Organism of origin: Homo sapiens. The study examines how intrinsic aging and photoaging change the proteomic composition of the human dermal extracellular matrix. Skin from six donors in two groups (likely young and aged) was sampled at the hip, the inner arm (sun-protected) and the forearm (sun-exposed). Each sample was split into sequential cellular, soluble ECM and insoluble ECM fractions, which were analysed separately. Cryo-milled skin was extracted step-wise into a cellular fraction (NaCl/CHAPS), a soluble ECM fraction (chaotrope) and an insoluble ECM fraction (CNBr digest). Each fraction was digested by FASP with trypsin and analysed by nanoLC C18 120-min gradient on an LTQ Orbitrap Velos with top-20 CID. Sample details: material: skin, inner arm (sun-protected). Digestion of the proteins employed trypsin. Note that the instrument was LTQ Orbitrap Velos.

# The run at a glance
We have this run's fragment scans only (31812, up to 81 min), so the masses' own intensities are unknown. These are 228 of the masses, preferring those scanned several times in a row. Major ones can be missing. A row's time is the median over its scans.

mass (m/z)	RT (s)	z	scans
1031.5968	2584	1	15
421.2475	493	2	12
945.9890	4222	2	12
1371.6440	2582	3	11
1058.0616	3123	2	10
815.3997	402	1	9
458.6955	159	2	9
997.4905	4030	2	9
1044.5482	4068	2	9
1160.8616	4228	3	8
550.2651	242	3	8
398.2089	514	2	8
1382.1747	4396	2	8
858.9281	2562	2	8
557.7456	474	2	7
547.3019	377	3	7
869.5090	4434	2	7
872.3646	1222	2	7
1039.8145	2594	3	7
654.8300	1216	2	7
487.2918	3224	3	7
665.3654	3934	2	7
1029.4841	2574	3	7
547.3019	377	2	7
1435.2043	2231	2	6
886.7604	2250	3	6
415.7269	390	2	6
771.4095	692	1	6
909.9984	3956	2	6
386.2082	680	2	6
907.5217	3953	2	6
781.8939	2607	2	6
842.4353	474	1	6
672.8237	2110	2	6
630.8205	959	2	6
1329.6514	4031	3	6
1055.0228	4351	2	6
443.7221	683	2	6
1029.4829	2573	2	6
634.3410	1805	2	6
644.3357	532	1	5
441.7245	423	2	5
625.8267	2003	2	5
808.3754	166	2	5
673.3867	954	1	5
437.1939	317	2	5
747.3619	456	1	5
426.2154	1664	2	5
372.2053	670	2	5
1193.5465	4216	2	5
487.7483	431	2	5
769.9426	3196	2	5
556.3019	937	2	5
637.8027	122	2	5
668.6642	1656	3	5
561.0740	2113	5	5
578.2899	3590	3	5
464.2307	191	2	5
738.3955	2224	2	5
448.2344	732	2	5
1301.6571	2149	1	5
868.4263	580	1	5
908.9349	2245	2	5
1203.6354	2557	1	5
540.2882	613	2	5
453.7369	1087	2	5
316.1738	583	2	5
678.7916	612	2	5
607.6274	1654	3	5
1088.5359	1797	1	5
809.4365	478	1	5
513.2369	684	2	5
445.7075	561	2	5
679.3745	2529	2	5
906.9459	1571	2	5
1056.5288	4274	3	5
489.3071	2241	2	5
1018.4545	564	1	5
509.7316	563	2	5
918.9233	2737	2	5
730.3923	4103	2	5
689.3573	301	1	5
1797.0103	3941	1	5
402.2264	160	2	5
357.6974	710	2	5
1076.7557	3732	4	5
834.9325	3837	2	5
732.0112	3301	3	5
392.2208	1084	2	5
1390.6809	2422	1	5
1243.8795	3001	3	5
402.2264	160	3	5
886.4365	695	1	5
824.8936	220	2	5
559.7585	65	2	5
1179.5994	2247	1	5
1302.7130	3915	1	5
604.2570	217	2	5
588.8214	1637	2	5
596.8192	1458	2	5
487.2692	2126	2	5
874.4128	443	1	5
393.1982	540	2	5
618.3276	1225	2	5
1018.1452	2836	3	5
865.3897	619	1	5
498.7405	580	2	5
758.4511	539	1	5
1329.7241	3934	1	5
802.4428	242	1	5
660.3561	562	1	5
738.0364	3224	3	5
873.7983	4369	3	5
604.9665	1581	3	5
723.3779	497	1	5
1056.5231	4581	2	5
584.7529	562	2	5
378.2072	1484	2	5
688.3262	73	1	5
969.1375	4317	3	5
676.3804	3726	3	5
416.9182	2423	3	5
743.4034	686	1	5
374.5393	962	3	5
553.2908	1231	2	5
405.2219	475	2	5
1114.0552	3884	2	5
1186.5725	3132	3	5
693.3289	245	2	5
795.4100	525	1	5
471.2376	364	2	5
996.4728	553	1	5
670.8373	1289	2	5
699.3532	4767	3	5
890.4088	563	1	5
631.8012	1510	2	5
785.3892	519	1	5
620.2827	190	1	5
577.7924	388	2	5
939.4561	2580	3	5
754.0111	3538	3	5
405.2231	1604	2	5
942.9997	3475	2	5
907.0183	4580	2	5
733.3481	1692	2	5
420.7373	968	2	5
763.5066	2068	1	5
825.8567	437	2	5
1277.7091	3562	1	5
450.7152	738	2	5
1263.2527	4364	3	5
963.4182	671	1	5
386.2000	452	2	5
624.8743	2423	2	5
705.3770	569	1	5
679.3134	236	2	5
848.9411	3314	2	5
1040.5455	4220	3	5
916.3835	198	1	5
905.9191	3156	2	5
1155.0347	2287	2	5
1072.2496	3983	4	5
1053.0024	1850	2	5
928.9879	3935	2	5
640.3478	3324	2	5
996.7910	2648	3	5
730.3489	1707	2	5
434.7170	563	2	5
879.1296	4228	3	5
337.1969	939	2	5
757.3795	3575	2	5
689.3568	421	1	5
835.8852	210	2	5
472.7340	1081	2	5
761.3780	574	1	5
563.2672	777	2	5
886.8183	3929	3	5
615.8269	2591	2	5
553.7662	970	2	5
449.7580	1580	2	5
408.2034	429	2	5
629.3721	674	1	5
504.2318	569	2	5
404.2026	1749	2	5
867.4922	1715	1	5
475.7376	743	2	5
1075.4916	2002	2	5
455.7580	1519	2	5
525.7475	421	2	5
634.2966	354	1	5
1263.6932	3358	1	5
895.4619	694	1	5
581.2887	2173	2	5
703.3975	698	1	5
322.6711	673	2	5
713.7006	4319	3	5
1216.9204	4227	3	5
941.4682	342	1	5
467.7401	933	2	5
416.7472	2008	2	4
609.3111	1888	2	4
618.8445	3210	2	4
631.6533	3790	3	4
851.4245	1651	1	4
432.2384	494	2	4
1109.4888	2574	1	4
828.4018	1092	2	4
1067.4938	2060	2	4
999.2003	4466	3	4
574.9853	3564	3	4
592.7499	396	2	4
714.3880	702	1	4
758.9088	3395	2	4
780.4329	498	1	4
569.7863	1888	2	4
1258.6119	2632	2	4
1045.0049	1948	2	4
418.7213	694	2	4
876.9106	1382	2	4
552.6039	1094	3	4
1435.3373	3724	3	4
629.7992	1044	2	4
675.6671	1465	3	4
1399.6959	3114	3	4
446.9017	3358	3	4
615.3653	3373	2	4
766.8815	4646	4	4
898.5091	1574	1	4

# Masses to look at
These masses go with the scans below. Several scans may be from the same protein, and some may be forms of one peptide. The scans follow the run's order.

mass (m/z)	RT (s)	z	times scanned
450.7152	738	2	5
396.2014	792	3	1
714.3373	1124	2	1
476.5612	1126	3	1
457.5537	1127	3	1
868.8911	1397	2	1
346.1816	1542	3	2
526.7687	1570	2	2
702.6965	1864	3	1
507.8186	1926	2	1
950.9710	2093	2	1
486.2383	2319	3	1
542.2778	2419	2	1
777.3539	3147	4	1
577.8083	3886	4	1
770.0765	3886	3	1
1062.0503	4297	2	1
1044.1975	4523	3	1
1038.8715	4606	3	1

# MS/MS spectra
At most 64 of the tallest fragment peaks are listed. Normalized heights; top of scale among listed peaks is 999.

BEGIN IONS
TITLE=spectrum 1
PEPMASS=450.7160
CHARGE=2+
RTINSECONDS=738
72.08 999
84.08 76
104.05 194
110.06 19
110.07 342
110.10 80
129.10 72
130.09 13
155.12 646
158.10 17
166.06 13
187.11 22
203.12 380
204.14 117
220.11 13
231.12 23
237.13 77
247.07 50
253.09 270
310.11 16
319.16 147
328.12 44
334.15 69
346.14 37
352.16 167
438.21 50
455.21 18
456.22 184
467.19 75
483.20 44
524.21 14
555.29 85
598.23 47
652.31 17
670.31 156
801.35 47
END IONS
Ion assignments: y(2) +GK 204.14; y(3) +D 319.16; y(4) +H 456.22; y(5) +V 555.29; y(6) +D 670.31; y(7) +M 801.35; b(2) +VM 231.12; b(3) +D 346.14; y(1)-H2O 129.10; y(1)-NH3 130.09; y(2)-NH3 187.11; y(4)-H2O 438.21; y(6)-H2O 652.31; a(2) 203.12; int VH 237.13; int MD 247.07; int HD 253.09; int HDG 310.11; int DVH 352.16; int DVHD 467.19; int MDVH 483.20; imm(V) 72.08; imm(K-NH3) 84.08; imm(M) 104.05; imm(H) 110.07
Possible identities:
#1 VMDVHDGK	0.99
Protein: Keratin, type I cytoskeletal 14 (KRT14, P02533) (or a close relative)

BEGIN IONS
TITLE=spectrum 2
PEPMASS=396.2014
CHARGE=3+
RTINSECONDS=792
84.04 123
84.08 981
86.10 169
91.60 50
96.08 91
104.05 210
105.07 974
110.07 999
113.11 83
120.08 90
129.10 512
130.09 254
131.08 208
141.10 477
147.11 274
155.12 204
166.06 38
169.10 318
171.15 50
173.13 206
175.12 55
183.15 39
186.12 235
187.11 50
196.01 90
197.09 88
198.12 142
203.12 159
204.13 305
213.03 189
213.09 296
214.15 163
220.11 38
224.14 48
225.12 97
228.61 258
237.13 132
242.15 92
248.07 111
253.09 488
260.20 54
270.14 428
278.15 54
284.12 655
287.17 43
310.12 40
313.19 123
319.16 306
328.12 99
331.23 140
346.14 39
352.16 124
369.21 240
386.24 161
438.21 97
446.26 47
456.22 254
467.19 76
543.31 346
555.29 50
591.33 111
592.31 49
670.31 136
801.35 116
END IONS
Relative to scan 1, this peptide measures about 286.16 Da heavier. Shared peaks include scan 1's y(2), y(3), y(4), y(5), y(6) and y(7).
Ion assignments: y(1) +K 147.11; y(2) +G 204.13; y(3) +D 319.16; y(4) +H 456.22; y(4)++ 228.61; y(5) +V 555.29; y(5)++ 278.15; y(6) +D 670.31; y(7) +M 801.35; b(2) +TK[Carbamidomethyl] 287.17; b(3) +V 386.24; y(1)-H2O 129.10; y(1)-NH3 130.09; y(2)-H2O 186.12; y(2)-NH3 187.11; y(4)-H2O 438.21; b(2)-NH3 270.14; b(3)-NH3 369.21; int HDG 310.12; int VMD 346.14; int DVH 352.16; imm(K-NH3) 84.08; imm(M) 104.05; imm(H) 110.07
Possible identities:
#1 TK[Carbamidomethyl]VMDVHDGK	0.65
#2 [Carbamidomethyl]-TKVMDVHDGK	0.05
Protein: Keratin, type I cytoskeletal 14 (KRT14, P02533) (or a close relative), if the peptide is right

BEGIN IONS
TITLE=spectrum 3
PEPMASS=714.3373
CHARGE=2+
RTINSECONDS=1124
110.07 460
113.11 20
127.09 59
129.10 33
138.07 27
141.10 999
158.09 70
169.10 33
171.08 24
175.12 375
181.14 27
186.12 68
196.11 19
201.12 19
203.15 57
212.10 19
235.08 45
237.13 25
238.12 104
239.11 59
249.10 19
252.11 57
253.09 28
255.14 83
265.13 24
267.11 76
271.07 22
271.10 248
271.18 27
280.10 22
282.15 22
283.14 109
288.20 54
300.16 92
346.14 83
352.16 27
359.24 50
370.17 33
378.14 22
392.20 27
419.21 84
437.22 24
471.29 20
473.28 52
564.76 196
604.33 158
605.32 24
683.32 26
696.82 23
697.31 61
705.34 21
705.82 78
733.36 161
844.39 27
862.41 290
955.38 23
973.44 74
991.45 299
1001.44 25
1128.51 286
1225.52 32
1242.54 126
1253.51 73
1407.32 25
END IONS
Ion assignments: y(1) +R 175.12; y(2) +L 288.20; y(3) +A 359.24; y(4) +N 473.28; y(5) +M 604.33; y(6) +E 733.36; y(7) +E 862.41; y(8) +E 991.45; y(9) +H 1128.51; y(9)++ 564.76; y(10) +N 1242.54; b(1) +[Carbamidomethyl]-K 186.12; b(2) +N 300.16; b(3) +H 437.22; b(7) 955.38; y(1)-NH3 158.09; y(2)-NH3 271.18; y(7)-H2O 844.39; y(8)-H2O 973.44; y(10)-NH3 1225.52; b(2)-H2O 282.15; b(2)-NH3 283.14; b(3)-H2O 419.21; precursor-H2O++ 705.34; precursor-NH3++ 705.82; int HE-CO 239.11; int HE-H2O 249.10; int NH 252.11; int HE 267.11; imm(H) 110.07
Possible identities:
#1 [Carbamidomethyl]-KNHEEEMNALR	0.55
#2 K[Carbamidomethyl]NHEEEMNALR	0.35
Protein: Keratin, type I cytoskeletal 14 (KRT14, P02533) (or a close relative)

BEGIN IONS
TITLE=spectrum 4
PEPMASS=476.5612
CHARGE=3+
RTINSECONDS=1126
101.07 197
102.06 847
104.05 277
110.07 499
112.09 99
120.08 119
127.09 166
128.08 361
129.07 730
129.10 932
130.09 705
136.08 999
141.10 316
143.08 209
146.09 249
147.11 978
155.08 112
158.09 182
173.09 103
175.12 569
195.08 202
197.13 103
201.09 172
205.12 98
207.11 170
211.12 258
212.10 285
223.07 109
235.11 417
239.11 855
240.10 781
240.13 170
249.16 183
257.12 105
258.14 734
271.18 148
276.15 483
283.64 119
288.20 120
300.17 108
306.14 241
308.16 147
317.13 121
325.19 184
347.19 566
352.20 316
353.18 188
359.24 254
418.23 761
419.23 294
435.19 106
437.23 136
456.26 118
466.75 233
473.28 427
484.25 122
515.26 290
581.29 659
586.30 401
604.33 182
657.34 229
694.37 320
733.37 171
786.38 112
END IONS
Ion assignments: y(1) +R 175.12; y(2) +L 288.20; y(3) +A 359.24; y(4) +N 473.28; y(5) +M 604.33; y(6) +E 733.37; b(3) +KNH[Carbamidomethyl] 437.23; b(4)++ +E 283.64; y(1)-NH3 158.09; y(2)-NH3 271.18; y(4)-NH3 456.26; imm(E) 102.06; imm(M) 104.05; imm(H) 110.07; imm(R-NH3) 112.09
Possible identities:
#1 KNH[Carbamidomethyl]EEEMNALR	0.40
#2 K[Carbamidomethyl]NHEEEMNALR	0.25
#3 [Carbamidomethyl]-KNHEEEMNALR	0.05
Protein: Keratin, type I cytoskeletal 14 (KRT14, P02533) (or a close relative), if the peptide is right

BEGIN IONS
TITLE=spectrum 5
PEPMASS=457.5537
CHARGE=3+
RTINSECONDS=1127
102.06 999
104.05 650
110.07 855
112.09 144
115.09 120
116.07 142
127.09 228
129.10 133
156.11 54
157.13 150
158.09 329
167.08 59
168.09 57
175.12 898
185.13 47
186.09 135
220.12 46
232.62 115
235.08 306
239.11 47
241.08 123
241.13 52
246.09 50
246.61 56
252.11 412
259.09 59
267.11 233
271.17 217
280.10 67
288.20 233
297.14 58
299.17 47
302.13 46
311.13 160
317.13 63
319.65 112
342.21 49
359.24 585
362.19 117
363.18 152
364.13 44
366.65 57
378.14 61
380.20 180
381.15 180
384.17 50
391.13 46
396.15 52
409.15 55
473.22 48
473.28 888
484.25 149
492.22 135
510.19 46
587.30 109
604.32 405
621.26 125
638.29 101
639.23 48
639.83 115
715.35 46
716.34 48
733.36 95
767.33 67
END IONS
Ion assignments: y(1) +R 175.12; y(2) +L 288.20; y(3) +A 359.24; y(4) +N 473.28; y(5) +M 604.32; y(6) +E 733.36; b(3) +KNH 380.20; b(5) +EE 638.29; b(5)++ 319.65; b(6) +E 767.33; b(6)++ 384.17; y(1)-NH3 158.09; y(2)-NH3 271.17; y(3)-NH3 342.21; y(5)-NH3 587.30; y(6)-H2O 715.35; y(6)-NH3 716.34; b(3)-H2O 362.19; b(3)-NH3 363.18; b(4)-NH3 492.22; b(4)-NH3++ 246.61; b(5)-NH3 621.26; b(5)-NH3++ 311.13; int AL-CO 157.13; int AL 185.13; int NA 186.09; int HE-CO 239.11; int EE-H2O 241.08; int MN 246.09; int NH 252.11; int EE 259.09; int HE 267.11; int NAL 299.17; int MNA 317.13; int HEE-H2O 378.14; int NHE 381.15; int HEE 396.15; int NHEE 510.19; imm(E) 102.06; imm(M) 104.05; imm(H) 110.07; imm(R-NH3) 112.09
Possible identities:
#1 KNHEEEMNALR	0.99
Protein: Keratin, type I cytoskeletal 14 (KRT14, P02533) (or a close relative)

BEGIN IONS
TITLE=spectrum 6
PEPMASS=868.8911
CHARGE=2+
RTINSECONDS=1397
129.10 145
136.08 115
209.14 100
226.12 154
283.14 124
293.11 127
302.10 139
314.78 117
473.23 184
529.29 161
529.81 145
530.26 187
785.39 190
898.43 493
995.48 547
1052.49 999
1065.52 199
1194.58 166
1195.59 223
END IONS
Ion assignments: none
Possible identities: no peptide assigned

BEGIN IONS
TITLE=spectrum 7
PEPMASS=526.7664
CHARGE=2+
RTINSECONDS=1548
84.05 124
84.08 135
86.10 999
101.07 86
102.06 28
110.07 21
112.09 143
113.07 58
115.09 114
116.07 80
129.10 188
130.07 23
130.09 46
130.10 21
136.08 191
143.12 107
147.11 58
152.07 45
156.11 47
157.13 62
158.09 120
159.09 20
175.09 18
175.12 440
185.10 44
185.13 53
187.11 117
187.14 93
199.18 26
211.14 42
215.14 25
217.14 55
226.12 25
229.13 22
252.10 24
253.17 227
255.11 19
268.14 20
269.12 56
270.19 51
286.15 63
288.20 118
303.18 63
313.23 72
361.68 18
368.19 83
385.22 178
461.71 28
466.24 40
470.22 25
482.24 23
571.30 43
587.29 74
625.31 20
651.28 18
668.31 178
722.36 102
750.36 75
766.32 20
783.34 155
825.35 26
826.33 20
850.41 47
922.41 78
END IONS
Ion assignments: y(1) +R 175.12; y(2) +Q 303.18; y(3) +Y 466.24; y(4) +W[Oxidation] 668.31; y(5) +D 783.34; y(6)++ +R 470.22; b(2) +IR 270.19; b(3) +D 385.22; b(4) +W[Oxidation] 587.29; b(5) +Y 750.36; y(1)-NH3 158.09; y(2)-NH3 286.15; y(4)-NH3 651.28; y(5)-NH3 766.32; y(6)-NH3 922.41; y(6)-NH3++ 461.71; b(2)-NH3 253.17; b(3)-NH3 368.19; a(5) 722.36; imm(Q-NH3) 84.05; imm(L/I) 86.10; imm(Q) 101.07; imm(R-NH3) 112.09; imm(Y) 136.08; imm(W) 159.09
Possible identities:
#1 IRDW[Oxidation]YQR	0.75
Protein: Keratin, type I cytoskeletal 14 (KRT14, P02533) (or a close relative), if the peptide is right

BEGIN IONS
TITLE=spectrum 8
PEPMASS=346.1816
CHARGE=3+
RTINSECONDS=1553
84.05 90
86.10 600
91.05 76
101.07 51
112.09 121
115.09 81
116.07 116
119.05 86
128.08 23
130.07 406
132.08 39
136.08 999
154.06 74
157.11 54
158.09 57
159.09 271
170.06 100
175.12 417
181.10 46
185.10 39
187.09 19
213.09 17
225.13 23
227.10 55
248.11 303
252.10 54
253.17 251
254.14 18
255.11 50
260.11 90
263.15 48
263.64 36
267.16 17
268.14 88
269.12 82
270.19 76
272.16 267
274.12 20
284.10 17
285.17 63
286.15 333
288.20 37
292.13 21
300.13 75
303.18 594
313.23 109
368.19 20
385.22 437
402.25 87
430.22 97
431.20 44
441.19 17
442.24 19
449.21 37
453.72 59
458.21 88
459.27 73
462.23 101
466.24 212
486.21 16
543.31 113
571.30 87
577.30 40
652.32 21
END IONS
Ion assignments: y(1) +R 175.12; y(2) +Q 303.18; y(3) +Y 466.24; y(4) +W 652.32; y(6)++ +RD 462.23; b(2) +IR 270.19; b(3) +D 385.22; b(4) +W 571.30; b(4)++ 286.15; y(1)-H2O 157.11; y(1)-NH3 158.09; y(2)-H2O 285.17; y(3)-NH3 449.21; y(6)-NH3++ 453.72; b(2)-NH3 253.17; b(3)-NH3 368.19; a(4) 543.31; int YQ 292.13; int RDW 458.21; imm(Q-NH3) 84.05; imm(L/I) 86.10; imm(Q) 101.07; imm(R-NH3) 112.09; imm(Y) 136.08; imm(W) 159.09
Possible identities:
#1 IRDWYQR	0.99
Protein: Keratin, type I cytoskeletal 14 (KRT14, P02533) (or a close relative)

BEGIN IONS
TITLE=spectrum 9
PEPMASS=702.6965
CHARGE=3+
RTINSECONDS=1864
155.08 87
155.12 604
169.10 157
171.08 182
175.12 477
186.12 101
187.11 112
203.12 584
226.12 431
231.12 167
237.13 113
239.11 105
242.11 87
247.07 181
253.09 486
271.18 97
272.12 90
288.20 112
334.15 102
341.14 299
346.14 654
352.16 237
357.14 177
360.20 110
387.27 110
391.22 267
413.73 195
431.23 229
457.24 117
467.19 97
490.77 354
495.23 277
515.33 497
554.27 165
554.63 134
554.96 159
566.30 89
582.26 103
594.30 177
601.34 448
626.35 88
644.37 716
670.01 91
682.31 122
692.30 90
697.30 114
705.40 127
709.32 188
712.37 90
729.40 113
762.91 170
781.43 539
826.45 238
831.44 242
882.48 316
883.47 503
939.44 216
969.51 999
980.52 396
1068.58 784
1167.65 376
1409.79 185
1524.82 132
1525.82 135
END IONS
Relative to scan 1, this peptide measures about 1205.65 Da heavier. Shared peaks include scan 1's b(2) and b(3). Moved by the same mass: scan 1's y(2) to 1409.79 (y(12) here), y(3) to 1524.82 (y(13) here).
Ion assignments: y(1) +R 175.12; y(2) +L 288.20; y(3) +V 387.27; y(4) +Q 515.33; y(5) +E 644.37; y(6) +H 781.43; y(6)++ 391.22; y(7) +T 882.48; y(8) +S 969.51; y(9) +V 1068.58; y(10) +V 1167.65; y(12) +GK[Carbamidomethyl] 1409.79; y(12)++ 705.40; y(13) +D 1524.82; y(13)++ 762.91; y(14)++ +H 831.44; b(2) +VM 231.12; b(3) +D 346.14; b(5) +VH 582.26; b(6) +D 697.30; b(8) +GK[Carbamidomethyl] 939.44; y(2)-NH3 271.18; a(2) 203.12; int VS-H2O 169.10; int VS 187.11; int VH 237.13; int TH 239.11; int MD 247.07; int HD 253.09; int DVH 352.16; int DGK[Carbamidomethyl]V 457.24; int DVHD 467.19; int HDGK[Carbamidomethyl] 495.23; y(13) iso1 1525.82
Possible identities:
#1 VMDVHDGK[Carbamidomethyl]VVSTHEQVLR	0.75
Protein: Keratin, type I cytoskeletal 14 (KRT14, P02533) (or a close relative), if the peptide is right

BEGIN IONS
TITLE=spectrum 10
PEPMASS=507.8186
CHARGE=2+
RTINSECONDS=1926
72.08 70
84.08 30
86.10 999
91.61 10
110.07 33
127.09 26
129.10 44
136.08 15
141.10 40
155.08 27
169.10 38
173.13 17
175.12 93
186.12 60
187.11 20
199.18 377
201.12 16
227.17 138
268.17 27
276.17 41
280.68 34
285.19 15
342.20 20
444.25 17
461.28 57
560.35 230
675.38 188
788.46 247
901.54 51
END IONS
Ion assignments: y(1) +R 175.12; y(2) +T 276.17; y(3) +K[Carbamidomethyl] 461.28; y(4) +V 560.35; y(4)++ 280.68; y(5) +D 675.38; y(6) +L 788.46; y(7) +L 901.54; b(2) +IL 227.17; y(3)-NH3 444.25; a(2) 199.18; int VK[Carbamidomethyl] 285.19; int LLD 342.20; imm(V) 72.08; imm(L/I) 86.10
Possible identities:
#1 ILLDVK[Carbamidomethyl]TR	0.90
Protein: Keratin, type I cytoskeletal 14 (KRT14, P02533) (or a close relative)

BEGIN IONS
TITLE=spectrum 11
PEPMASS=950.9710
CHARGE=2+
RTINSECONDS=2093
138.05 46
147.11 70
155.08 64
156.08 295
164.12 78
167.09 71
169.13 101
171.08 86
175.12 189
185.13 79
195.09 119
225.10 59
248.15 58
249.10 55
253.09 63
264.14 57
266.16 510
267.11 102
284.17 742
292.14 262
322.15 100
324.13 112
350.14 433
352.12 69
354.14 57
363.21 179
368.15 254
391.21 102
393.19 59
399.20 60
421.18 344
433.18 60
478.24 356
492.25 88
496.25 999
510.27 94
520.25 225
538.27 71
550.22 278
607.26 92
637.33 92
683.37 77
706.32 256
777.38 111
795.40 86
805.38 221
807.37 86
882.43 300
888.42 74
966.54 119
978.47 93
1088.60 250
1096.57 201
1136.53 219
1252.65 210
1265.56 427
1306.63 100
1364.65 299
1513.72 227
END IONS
Ion assignments: y(1) +K 147.11; y(2) +H 284.17; y(3) +D 399.20; y(4) +P 496.25; y(7) +GLE 795.40; y(8) +S 882.43; y(10) +TI 1096.57; y(12) +GV 1252.65; b(4) 391.21; b(5) +E 520.25; b(7) +EG 706.32; b(8) +V 805.38; b(10)++ +TI 510.27; y(2)-H2O 266.16; y(4)-H2O 478.24; y(7)-H2O 777.38; y(13)-NH3 1364.65; b(9)-H2O 888.42; a(2) 169.13; a(4) 363.21; a(5) 492.25; int PG 155.08; int GH-CO 167.09; int GH 195.09; int DH-CO 225.10; int HE-H2O 249.10; int DH 253.09; int HE 267.11; int PGH 292.14; int GHE 324.13; int PDH 350.14; int PGHE 421.18; int PGHEE 550.22
Possible identities:
#1 VPGHEEGVTISGLEPDHK	0.99
Protein: Tenascin-X (TNXB, P22105)

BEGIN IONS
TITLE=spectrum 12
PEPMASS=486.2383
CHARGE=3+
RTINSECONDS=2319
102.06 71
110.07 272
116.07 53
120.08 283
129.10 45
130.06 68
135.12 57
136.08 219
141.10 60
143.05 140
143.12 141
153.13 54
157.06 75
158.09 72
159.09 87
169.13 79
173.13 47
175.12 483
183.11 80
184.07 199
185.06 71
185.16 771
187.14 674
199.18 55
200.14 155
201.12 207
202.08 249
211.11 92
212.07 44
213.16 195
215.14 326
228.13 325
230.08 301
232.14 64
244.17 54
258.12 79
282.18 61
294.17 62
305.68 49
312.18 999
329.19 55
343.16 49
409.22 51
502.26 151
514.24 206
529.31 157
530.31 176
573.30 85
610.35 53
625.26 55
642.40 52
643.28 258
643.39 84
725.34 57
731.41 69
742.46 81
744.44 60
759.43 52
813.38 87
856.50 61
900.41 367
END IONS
Ion assignments: y(1) +R 175.12; y(2) +H 312.18; y(4) +SD 514.24; y(5) +E 643.28; y(7) +GL 813.38; y(8) +S 900.41; b(2) +ND 230.08; b(3) +I 343.16; y(1)-NH3 158.09; y(2)-H2O 294.17; y(5)-H2O 625.26; b(2)-H2O 212.07; a(2) 202.08; imm(E) 102.06; imm(H) 110.07
Possible identities:
#1 NDITLSGLESDHR	0.99
Protein: Tenascin-X (TNXB, P22105)

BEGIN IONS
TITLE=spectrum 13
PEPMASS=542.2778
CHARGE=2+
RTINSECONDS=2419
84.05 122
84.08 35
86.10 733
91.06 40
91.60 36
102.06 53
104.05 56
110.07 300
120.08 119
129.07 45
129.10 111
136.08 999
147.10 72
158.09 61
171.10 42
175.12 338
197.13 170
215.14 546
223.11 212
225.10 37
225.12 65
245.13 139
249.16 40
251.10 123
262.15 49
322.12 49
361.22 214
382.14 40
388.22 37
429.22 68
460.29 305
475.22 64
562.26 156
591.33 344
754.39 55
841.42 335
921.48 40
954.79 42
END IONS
Ion assignments: y(1) +R 175.12; y(2) +S 262.15; y(3) +V 361.22; y(4) +V 460.29; y(5) +M 591.33; y(6) +Y 754.39; y(7) +S 841.42; y(1)-NH3 158.09; y(2)-NH3 245.13; b(2)-H2O 225.12; b(4)-H2O 475.22; a(1) 102.06; a(2) 215.14; int SY-CO 223.11; int SY 251.10; int SYM 382.14; imm(E-H2O) 84.05; imm(L/I) 86.10; imm(M) 104.05; imm(Y) 136.08
Possible identities:
#1 ELSYMVVSR	0.99
Protein: CD109 antigen (CD109, Q6YHK3)

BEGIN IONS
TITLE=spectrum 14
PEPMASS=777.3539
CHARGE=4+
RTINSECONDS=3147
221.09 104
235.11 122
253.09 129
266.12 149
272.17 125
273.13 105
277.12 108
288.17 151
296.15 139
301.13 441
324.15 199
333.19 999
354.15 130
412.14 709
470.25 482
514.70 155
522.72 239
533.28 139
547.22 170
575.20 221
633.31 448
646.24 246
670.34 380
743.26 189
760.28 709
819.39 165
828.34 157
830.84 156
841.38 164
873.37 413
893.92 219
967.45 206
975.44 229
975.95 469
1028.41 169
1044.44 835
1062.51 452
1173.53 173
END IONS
Ion assignments: y(2) +WK 333.19; y(3) +H 470.25; y(4) +Y 633.31; y(5) +W 819.39; y(8) +GVS 1062.51; y(15)++ 893.92; y(16)++ +Y 975.44; b(3) +NC[Carbamidomethyl]H 412.14; b(4) +Y 575.20; b(5) +A 646.24; b(6) +N 760.28; b(7) +L 873.37; b(9) +NG 1044.44; b(9)++ 522.72; y(9)-NH3 1173.53; b(6)-NH3 743.26; int YG 221.09; int YA 235.11; int DH 253.09; int HQ 266.12; int HY-CO 273.13; int HW-CO 296.15; int HY 301.13; int HW 324.15; y(16)++ iso1 975.95
Possible identities:
#1 NC[Carbamidomethyl]HYANLNGLYGSTVDHQGVSWYHWK	0.99
Protein: Tenascin-X (TNXB, P22105)

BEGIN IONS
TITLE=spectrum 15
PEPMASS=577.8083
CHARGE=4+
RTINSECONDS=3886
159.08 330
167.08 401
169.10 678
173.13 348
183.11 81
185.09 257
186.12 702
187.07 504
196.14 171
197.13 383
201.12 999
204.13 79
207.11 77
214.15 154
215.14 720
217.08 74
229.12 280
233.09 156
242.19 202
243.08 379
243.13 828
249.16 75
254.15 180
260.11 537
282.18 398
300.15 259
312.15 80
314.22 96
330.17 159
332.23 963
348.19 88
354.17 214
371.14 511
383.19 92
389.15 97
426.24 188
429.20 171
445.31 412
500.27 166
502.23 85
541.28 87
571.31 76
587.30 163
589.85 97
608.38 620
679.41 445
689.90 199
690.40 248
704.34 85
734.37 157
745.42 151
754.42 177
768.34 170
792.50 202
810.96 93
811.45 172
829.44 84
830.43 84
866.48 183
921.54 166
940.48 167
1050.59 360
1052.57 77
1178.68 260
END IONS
Ion assignments: y(2) +K[Carbamidomethyl]K 332.23; y(3) +L 445.31; y(4) +Y 608.38; y(5) +A 679.41; y(6) +L 792.50; y(7) +E 921.54; y(8) +E 1050.59; y(9) +K 1178.68; y(9)++ 589.85; y(11)++ +SL 689.90; y(12)++ +E 754.42; y(13)++ +I 810.96; b(2) +AD 187.07; b(3) +L 300.15; b(4) +E 429.20; y(2)-H2O 314.22; y(12)-H2O++ 745.42; y(14)-NH3++ 866.48; y(17)-H2O++ 1052.57; a(2) 159.08; int IES-H2O 312.15; int IES 330.17; int LAY 348.19; int EMQ-H2O 371.14; int EMQ 389.15; int LKEE 500.27; int LEMQ 502.23; y(11)++ iso1 690.40
Possible identities:
#1 ADLEMQIESLKEELAYLK[Carbamidomethyl]K	0.40
#2 ADLEMQIESLKEELAYLKK[Carbamidomethyl]	0.35
Protein: Keratin, type I cytoskeletal 14 (KRT14, P02533) (or a close relative), if the peptide is right

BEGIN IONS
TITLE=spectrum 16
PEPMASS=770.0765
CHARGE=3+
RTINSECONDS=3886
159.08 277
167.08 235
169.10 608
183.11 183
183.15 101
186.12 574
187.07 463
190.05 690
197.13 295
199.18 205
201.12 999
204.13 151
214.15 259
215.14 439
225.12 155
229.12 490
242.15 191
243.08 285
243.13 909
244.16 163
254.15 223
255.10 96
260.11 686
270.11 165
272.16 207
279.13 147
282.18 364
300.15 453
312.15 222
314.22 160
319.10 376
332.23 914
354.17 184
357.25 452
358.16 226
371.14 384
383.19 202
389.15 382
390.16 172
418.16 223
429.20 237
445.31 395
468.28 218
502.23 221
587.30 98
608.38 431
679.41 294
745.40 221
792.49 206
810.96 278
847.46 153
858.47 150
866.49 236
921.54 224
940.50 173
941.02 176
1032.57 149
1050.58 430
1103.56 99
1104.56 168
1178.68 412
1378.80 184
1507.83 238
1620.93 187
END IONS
Ion assignments: y(1) +K[Carbamidomethyl] 204.13; y(2) +K 332.23; y(3) +L 445.31; y(4) +Y 608.38; y(5) +A 679.41; y(6) +L 792.49; y(7) +E 921.54; y(8) +E 1050.58; y(9) +K 1178.68; y(11) +SL 1378.80; y(12) +E 1507.83; y(13) +I 1620.93; y(13)++ 810.96; b(2) +AD 187.07; b(3) +L 300.15; b(4) +E 429.20; y(1)-H2O 186.12; y(2)-H2O 314.22; y(8)-H2O 1032.57; y(14)-NH3++ 866.49; a(2) 159.08; a(3) 272.16; int DLE 358.16; int EMQ-H2O 371.14; int EMQ 389.15; int LEMQ 502.23
Possible identities:
#1 ADLEMQIESLKEELAYLKK[Carbamidomethyl]	0.75
Protein: Keratin, type I cytoskeletal 14 (KRT14, P02533) (or a close relative), if the peptide is right

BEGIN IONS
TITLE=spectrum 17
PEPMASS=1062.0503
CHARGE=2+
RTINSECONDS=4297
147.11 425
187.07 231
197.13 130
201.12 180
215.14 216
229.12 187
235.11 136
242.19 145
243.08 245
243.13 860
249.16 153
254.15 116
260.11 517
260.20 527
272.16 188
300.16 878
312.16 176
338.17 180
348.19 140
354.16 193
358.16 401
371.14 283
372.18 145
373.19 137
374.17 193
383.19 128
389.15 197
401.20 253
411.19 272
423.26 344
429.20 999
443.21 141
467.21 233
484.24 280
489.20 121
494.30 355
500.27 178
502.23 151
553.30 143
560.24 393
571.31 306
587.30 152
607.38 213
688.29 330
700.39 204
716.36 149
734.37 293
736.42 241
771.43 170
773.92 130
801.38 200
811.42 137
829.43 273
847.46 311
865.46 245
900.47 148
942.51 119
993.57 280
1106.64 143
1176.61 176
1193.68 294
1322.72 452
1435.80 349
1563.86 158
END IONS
Ion assignments: y(1) +K 147.11; y(2) +L 260.20; y(3) +Y 423.26; y(4) +A 494.30; y(5) +L 607.38; y(6) +E 736.42; y(7) +E 865.46; y(8) +K 993.57; y(9) +L 1106.64; y(10) +S 1193.68; y(11) +E 1322.72; y(12) +I 1435.80; y(13) +Q 1563.86; b(2) +AD 187.07; b(3) +L 300.16; b(4) +E 429.20; b(5) +M 560.24; b(6) +Q 688.29; b(7) +I 801.38; y(2)-H2O 242.19; y(7)-H2O 847.46; y(13)-NH3++ 773.92; b(4)-H2O 411.19; a(3) 272.16; a(4) 401.20; int SL 201.12; int LE-CO 215.14; int DL 229.12; int AY 235.11; int LE 243.13; int MQ 260.11; int LAY 348.19; int EEL-H2O 354.16; int DLE 358.16; int EMQ-H2O 371.14; int EEL 372.18; int MQI 373.19; int LEM 374.17; int EMQ 389.15; int EELA 443.21; int DLEM 489.20; int LEMQ 502.23
Possible identities:
#1 ADLEMQIESLKEELAYLK	0.99
Protein: Keratin, type I cytoskeletal 14 (KRT14, P02533) (or a close relative)

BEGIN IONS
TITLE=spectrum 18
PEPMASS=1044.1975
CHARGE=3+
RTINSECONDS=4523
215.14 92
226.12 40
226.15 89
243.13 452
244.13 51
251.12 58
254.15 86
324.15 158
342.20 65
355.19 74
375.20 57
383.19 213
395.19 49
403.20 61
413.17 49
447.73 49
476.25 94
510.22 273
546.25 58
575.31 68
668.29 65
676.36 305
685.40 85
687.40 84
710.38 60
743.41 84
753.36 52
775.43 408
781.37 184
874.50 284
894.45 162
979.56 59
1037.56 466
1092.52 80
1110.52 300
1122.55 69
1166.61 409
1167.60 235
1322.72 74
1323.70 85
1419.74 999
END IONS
Ion assignments: y(3) +AER 375.20; y(4) +T 476.25; y(5) +V 575.31; y(6) +T 676.36; y(7) +V 775.43; y(8) +V 874.50; y(9) +Y 1037.56; y(10) +E 1166.61; y(13) +PGV 1419.74; y(13)++ 710.38; b(2) +LE 243.13; b(3) +V 342.20; b(11) 1122.55; a(2) 215.14; int PGV 254.15; int PPE 324.15; int PGVE 383.19; int PPEA 395.19; int PEAD 413.17; int PPEAD 510.22; int PGVEY 546.25
Possible identities:
#1 LEVPPEADGTLLTDLM[Oxidation]PGVEYVVTVTAER	0.90
Protein: Tenascin-X (TNXB, P22105)

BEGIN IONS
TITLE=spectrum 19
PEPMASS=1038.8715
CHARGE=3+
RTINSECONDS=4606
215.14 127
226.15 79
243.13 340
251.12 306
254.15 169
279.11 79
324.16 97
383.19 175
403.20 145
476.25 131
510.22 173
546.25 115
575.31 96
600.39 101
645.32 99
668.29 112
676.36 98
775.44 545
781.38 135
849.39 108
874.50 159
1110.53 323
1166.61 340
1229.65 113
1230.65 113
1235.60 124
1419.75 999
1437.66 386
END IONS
Against scan 18, the neutral mass is about 15.98 Da lighter. The peaks in common include scan 18's b(2), y(4), y(5), y(6), y(7), y(8), y(10) and y(13).
Ion assignments: y(4) 476.25; y(5) +V 575.31; y(6) +T 676.36; y(7) +V 775.44; y(8) +V 874.50; y(10) +EY 1166.61; y(13) +PGV 1419.75; b(2) +LE 243.13; a(2) 215.14; int PGV 254.15; int PPE 324.16; int PGVE 383.19; int PPEAD 510.22; int PGVEY 546.25
Possible identities:
#1 LEVPPEADGTLLTDLMPGVEYVVTVTAER	0.90
Protein: Tenascin-X (TNXB, P22105)

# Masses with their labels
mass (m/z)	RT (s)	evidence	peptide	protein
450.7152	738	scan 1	VMDVHDGK	KRT14 (or a close relative)
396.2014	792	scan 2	TK[Carbamidomethyl]VMDVHDGK (uncertain)	KRT14 (or a close relative), if the peptide is right
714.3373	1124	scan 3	[Carbamidomethyl]-KNHEEEMNALR (site uncertain)	KRT14 (or a close relative)
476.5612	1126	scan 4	KNH[Carbamidomethyl]EEEMNALR (only a guess)	KRT14 (or a close relative), if the peptide is right
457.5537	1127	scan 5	KNHEEEMNALR	KRT14 (or a close relative)
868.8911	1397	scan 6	no label	-
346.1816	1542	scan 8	IRDWYQR	KRT14 (or a close relative)
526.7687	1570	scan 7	IRDW[Oxidation]YQR (uncertain)	KRT14 (or a close relative), if the peptide is right
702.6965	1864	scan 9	VMDVHDGK[Carbamidomethyl]VVSTHEQVLR (uncertain)	KRT14 (or a close relative), if the peptide is right
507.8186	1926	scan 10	ILLDVK[Carbamidomethyl]TR	KRT14 (or a close relative)
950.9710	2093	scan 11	VPGHEEGVTISGLEPDHK	TNXB
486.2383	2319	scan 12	NDITLSGLESDHR	TNXB
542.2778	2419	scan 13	ELSYMVVSR	CD109
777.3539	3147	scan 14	NC[Carbamidomethyl]HYANLNGLYGSTVDHQGVSWYHWK	TNXB
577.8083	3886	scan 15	ADLEMQIESLKEELAYLK[Carbamidomethyl]K (only a guess)	KRT14 (or a close relative), if the peptide is right
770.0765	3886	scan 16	ADLEMQIESLKEELAYLKK[Carbamidomethyl] (uncertain)	KRT14 (or a close relative), if the peptide is right
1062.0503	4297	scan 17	ADLEMQIESLKEELAYLK	KRT14 (or a close relative)
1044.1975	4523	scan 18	LEVPPEADGTLLTDLM[Oxidation]PGVEYVVTVTAER	TNXB
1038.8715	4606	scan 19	LEVPPEADGTLLTDLMPGVEYVVTVTAER	TNXB

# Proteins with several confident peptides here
- Scans 1, 3, 5, 8, 10 and 17: 5 peptides of Keratin, type I cytoskeletal 14 (KRT14, P02533). These scans cover residues 147-153, 233-261, 400-407 and 452-459 of its 472 residues. 3 of the peptides could also come from a close relative. Scans 2, 4, 7, 9, 15 and 16 may belong here too.
- Scans 11, 12, 14, 18 and 19: 4 peptides of Tenascin-X (TNXB, P22105). These scans cover residues 884-912, 1932-1944, 2033-2050 and 4194-4219 of its 4244 residues.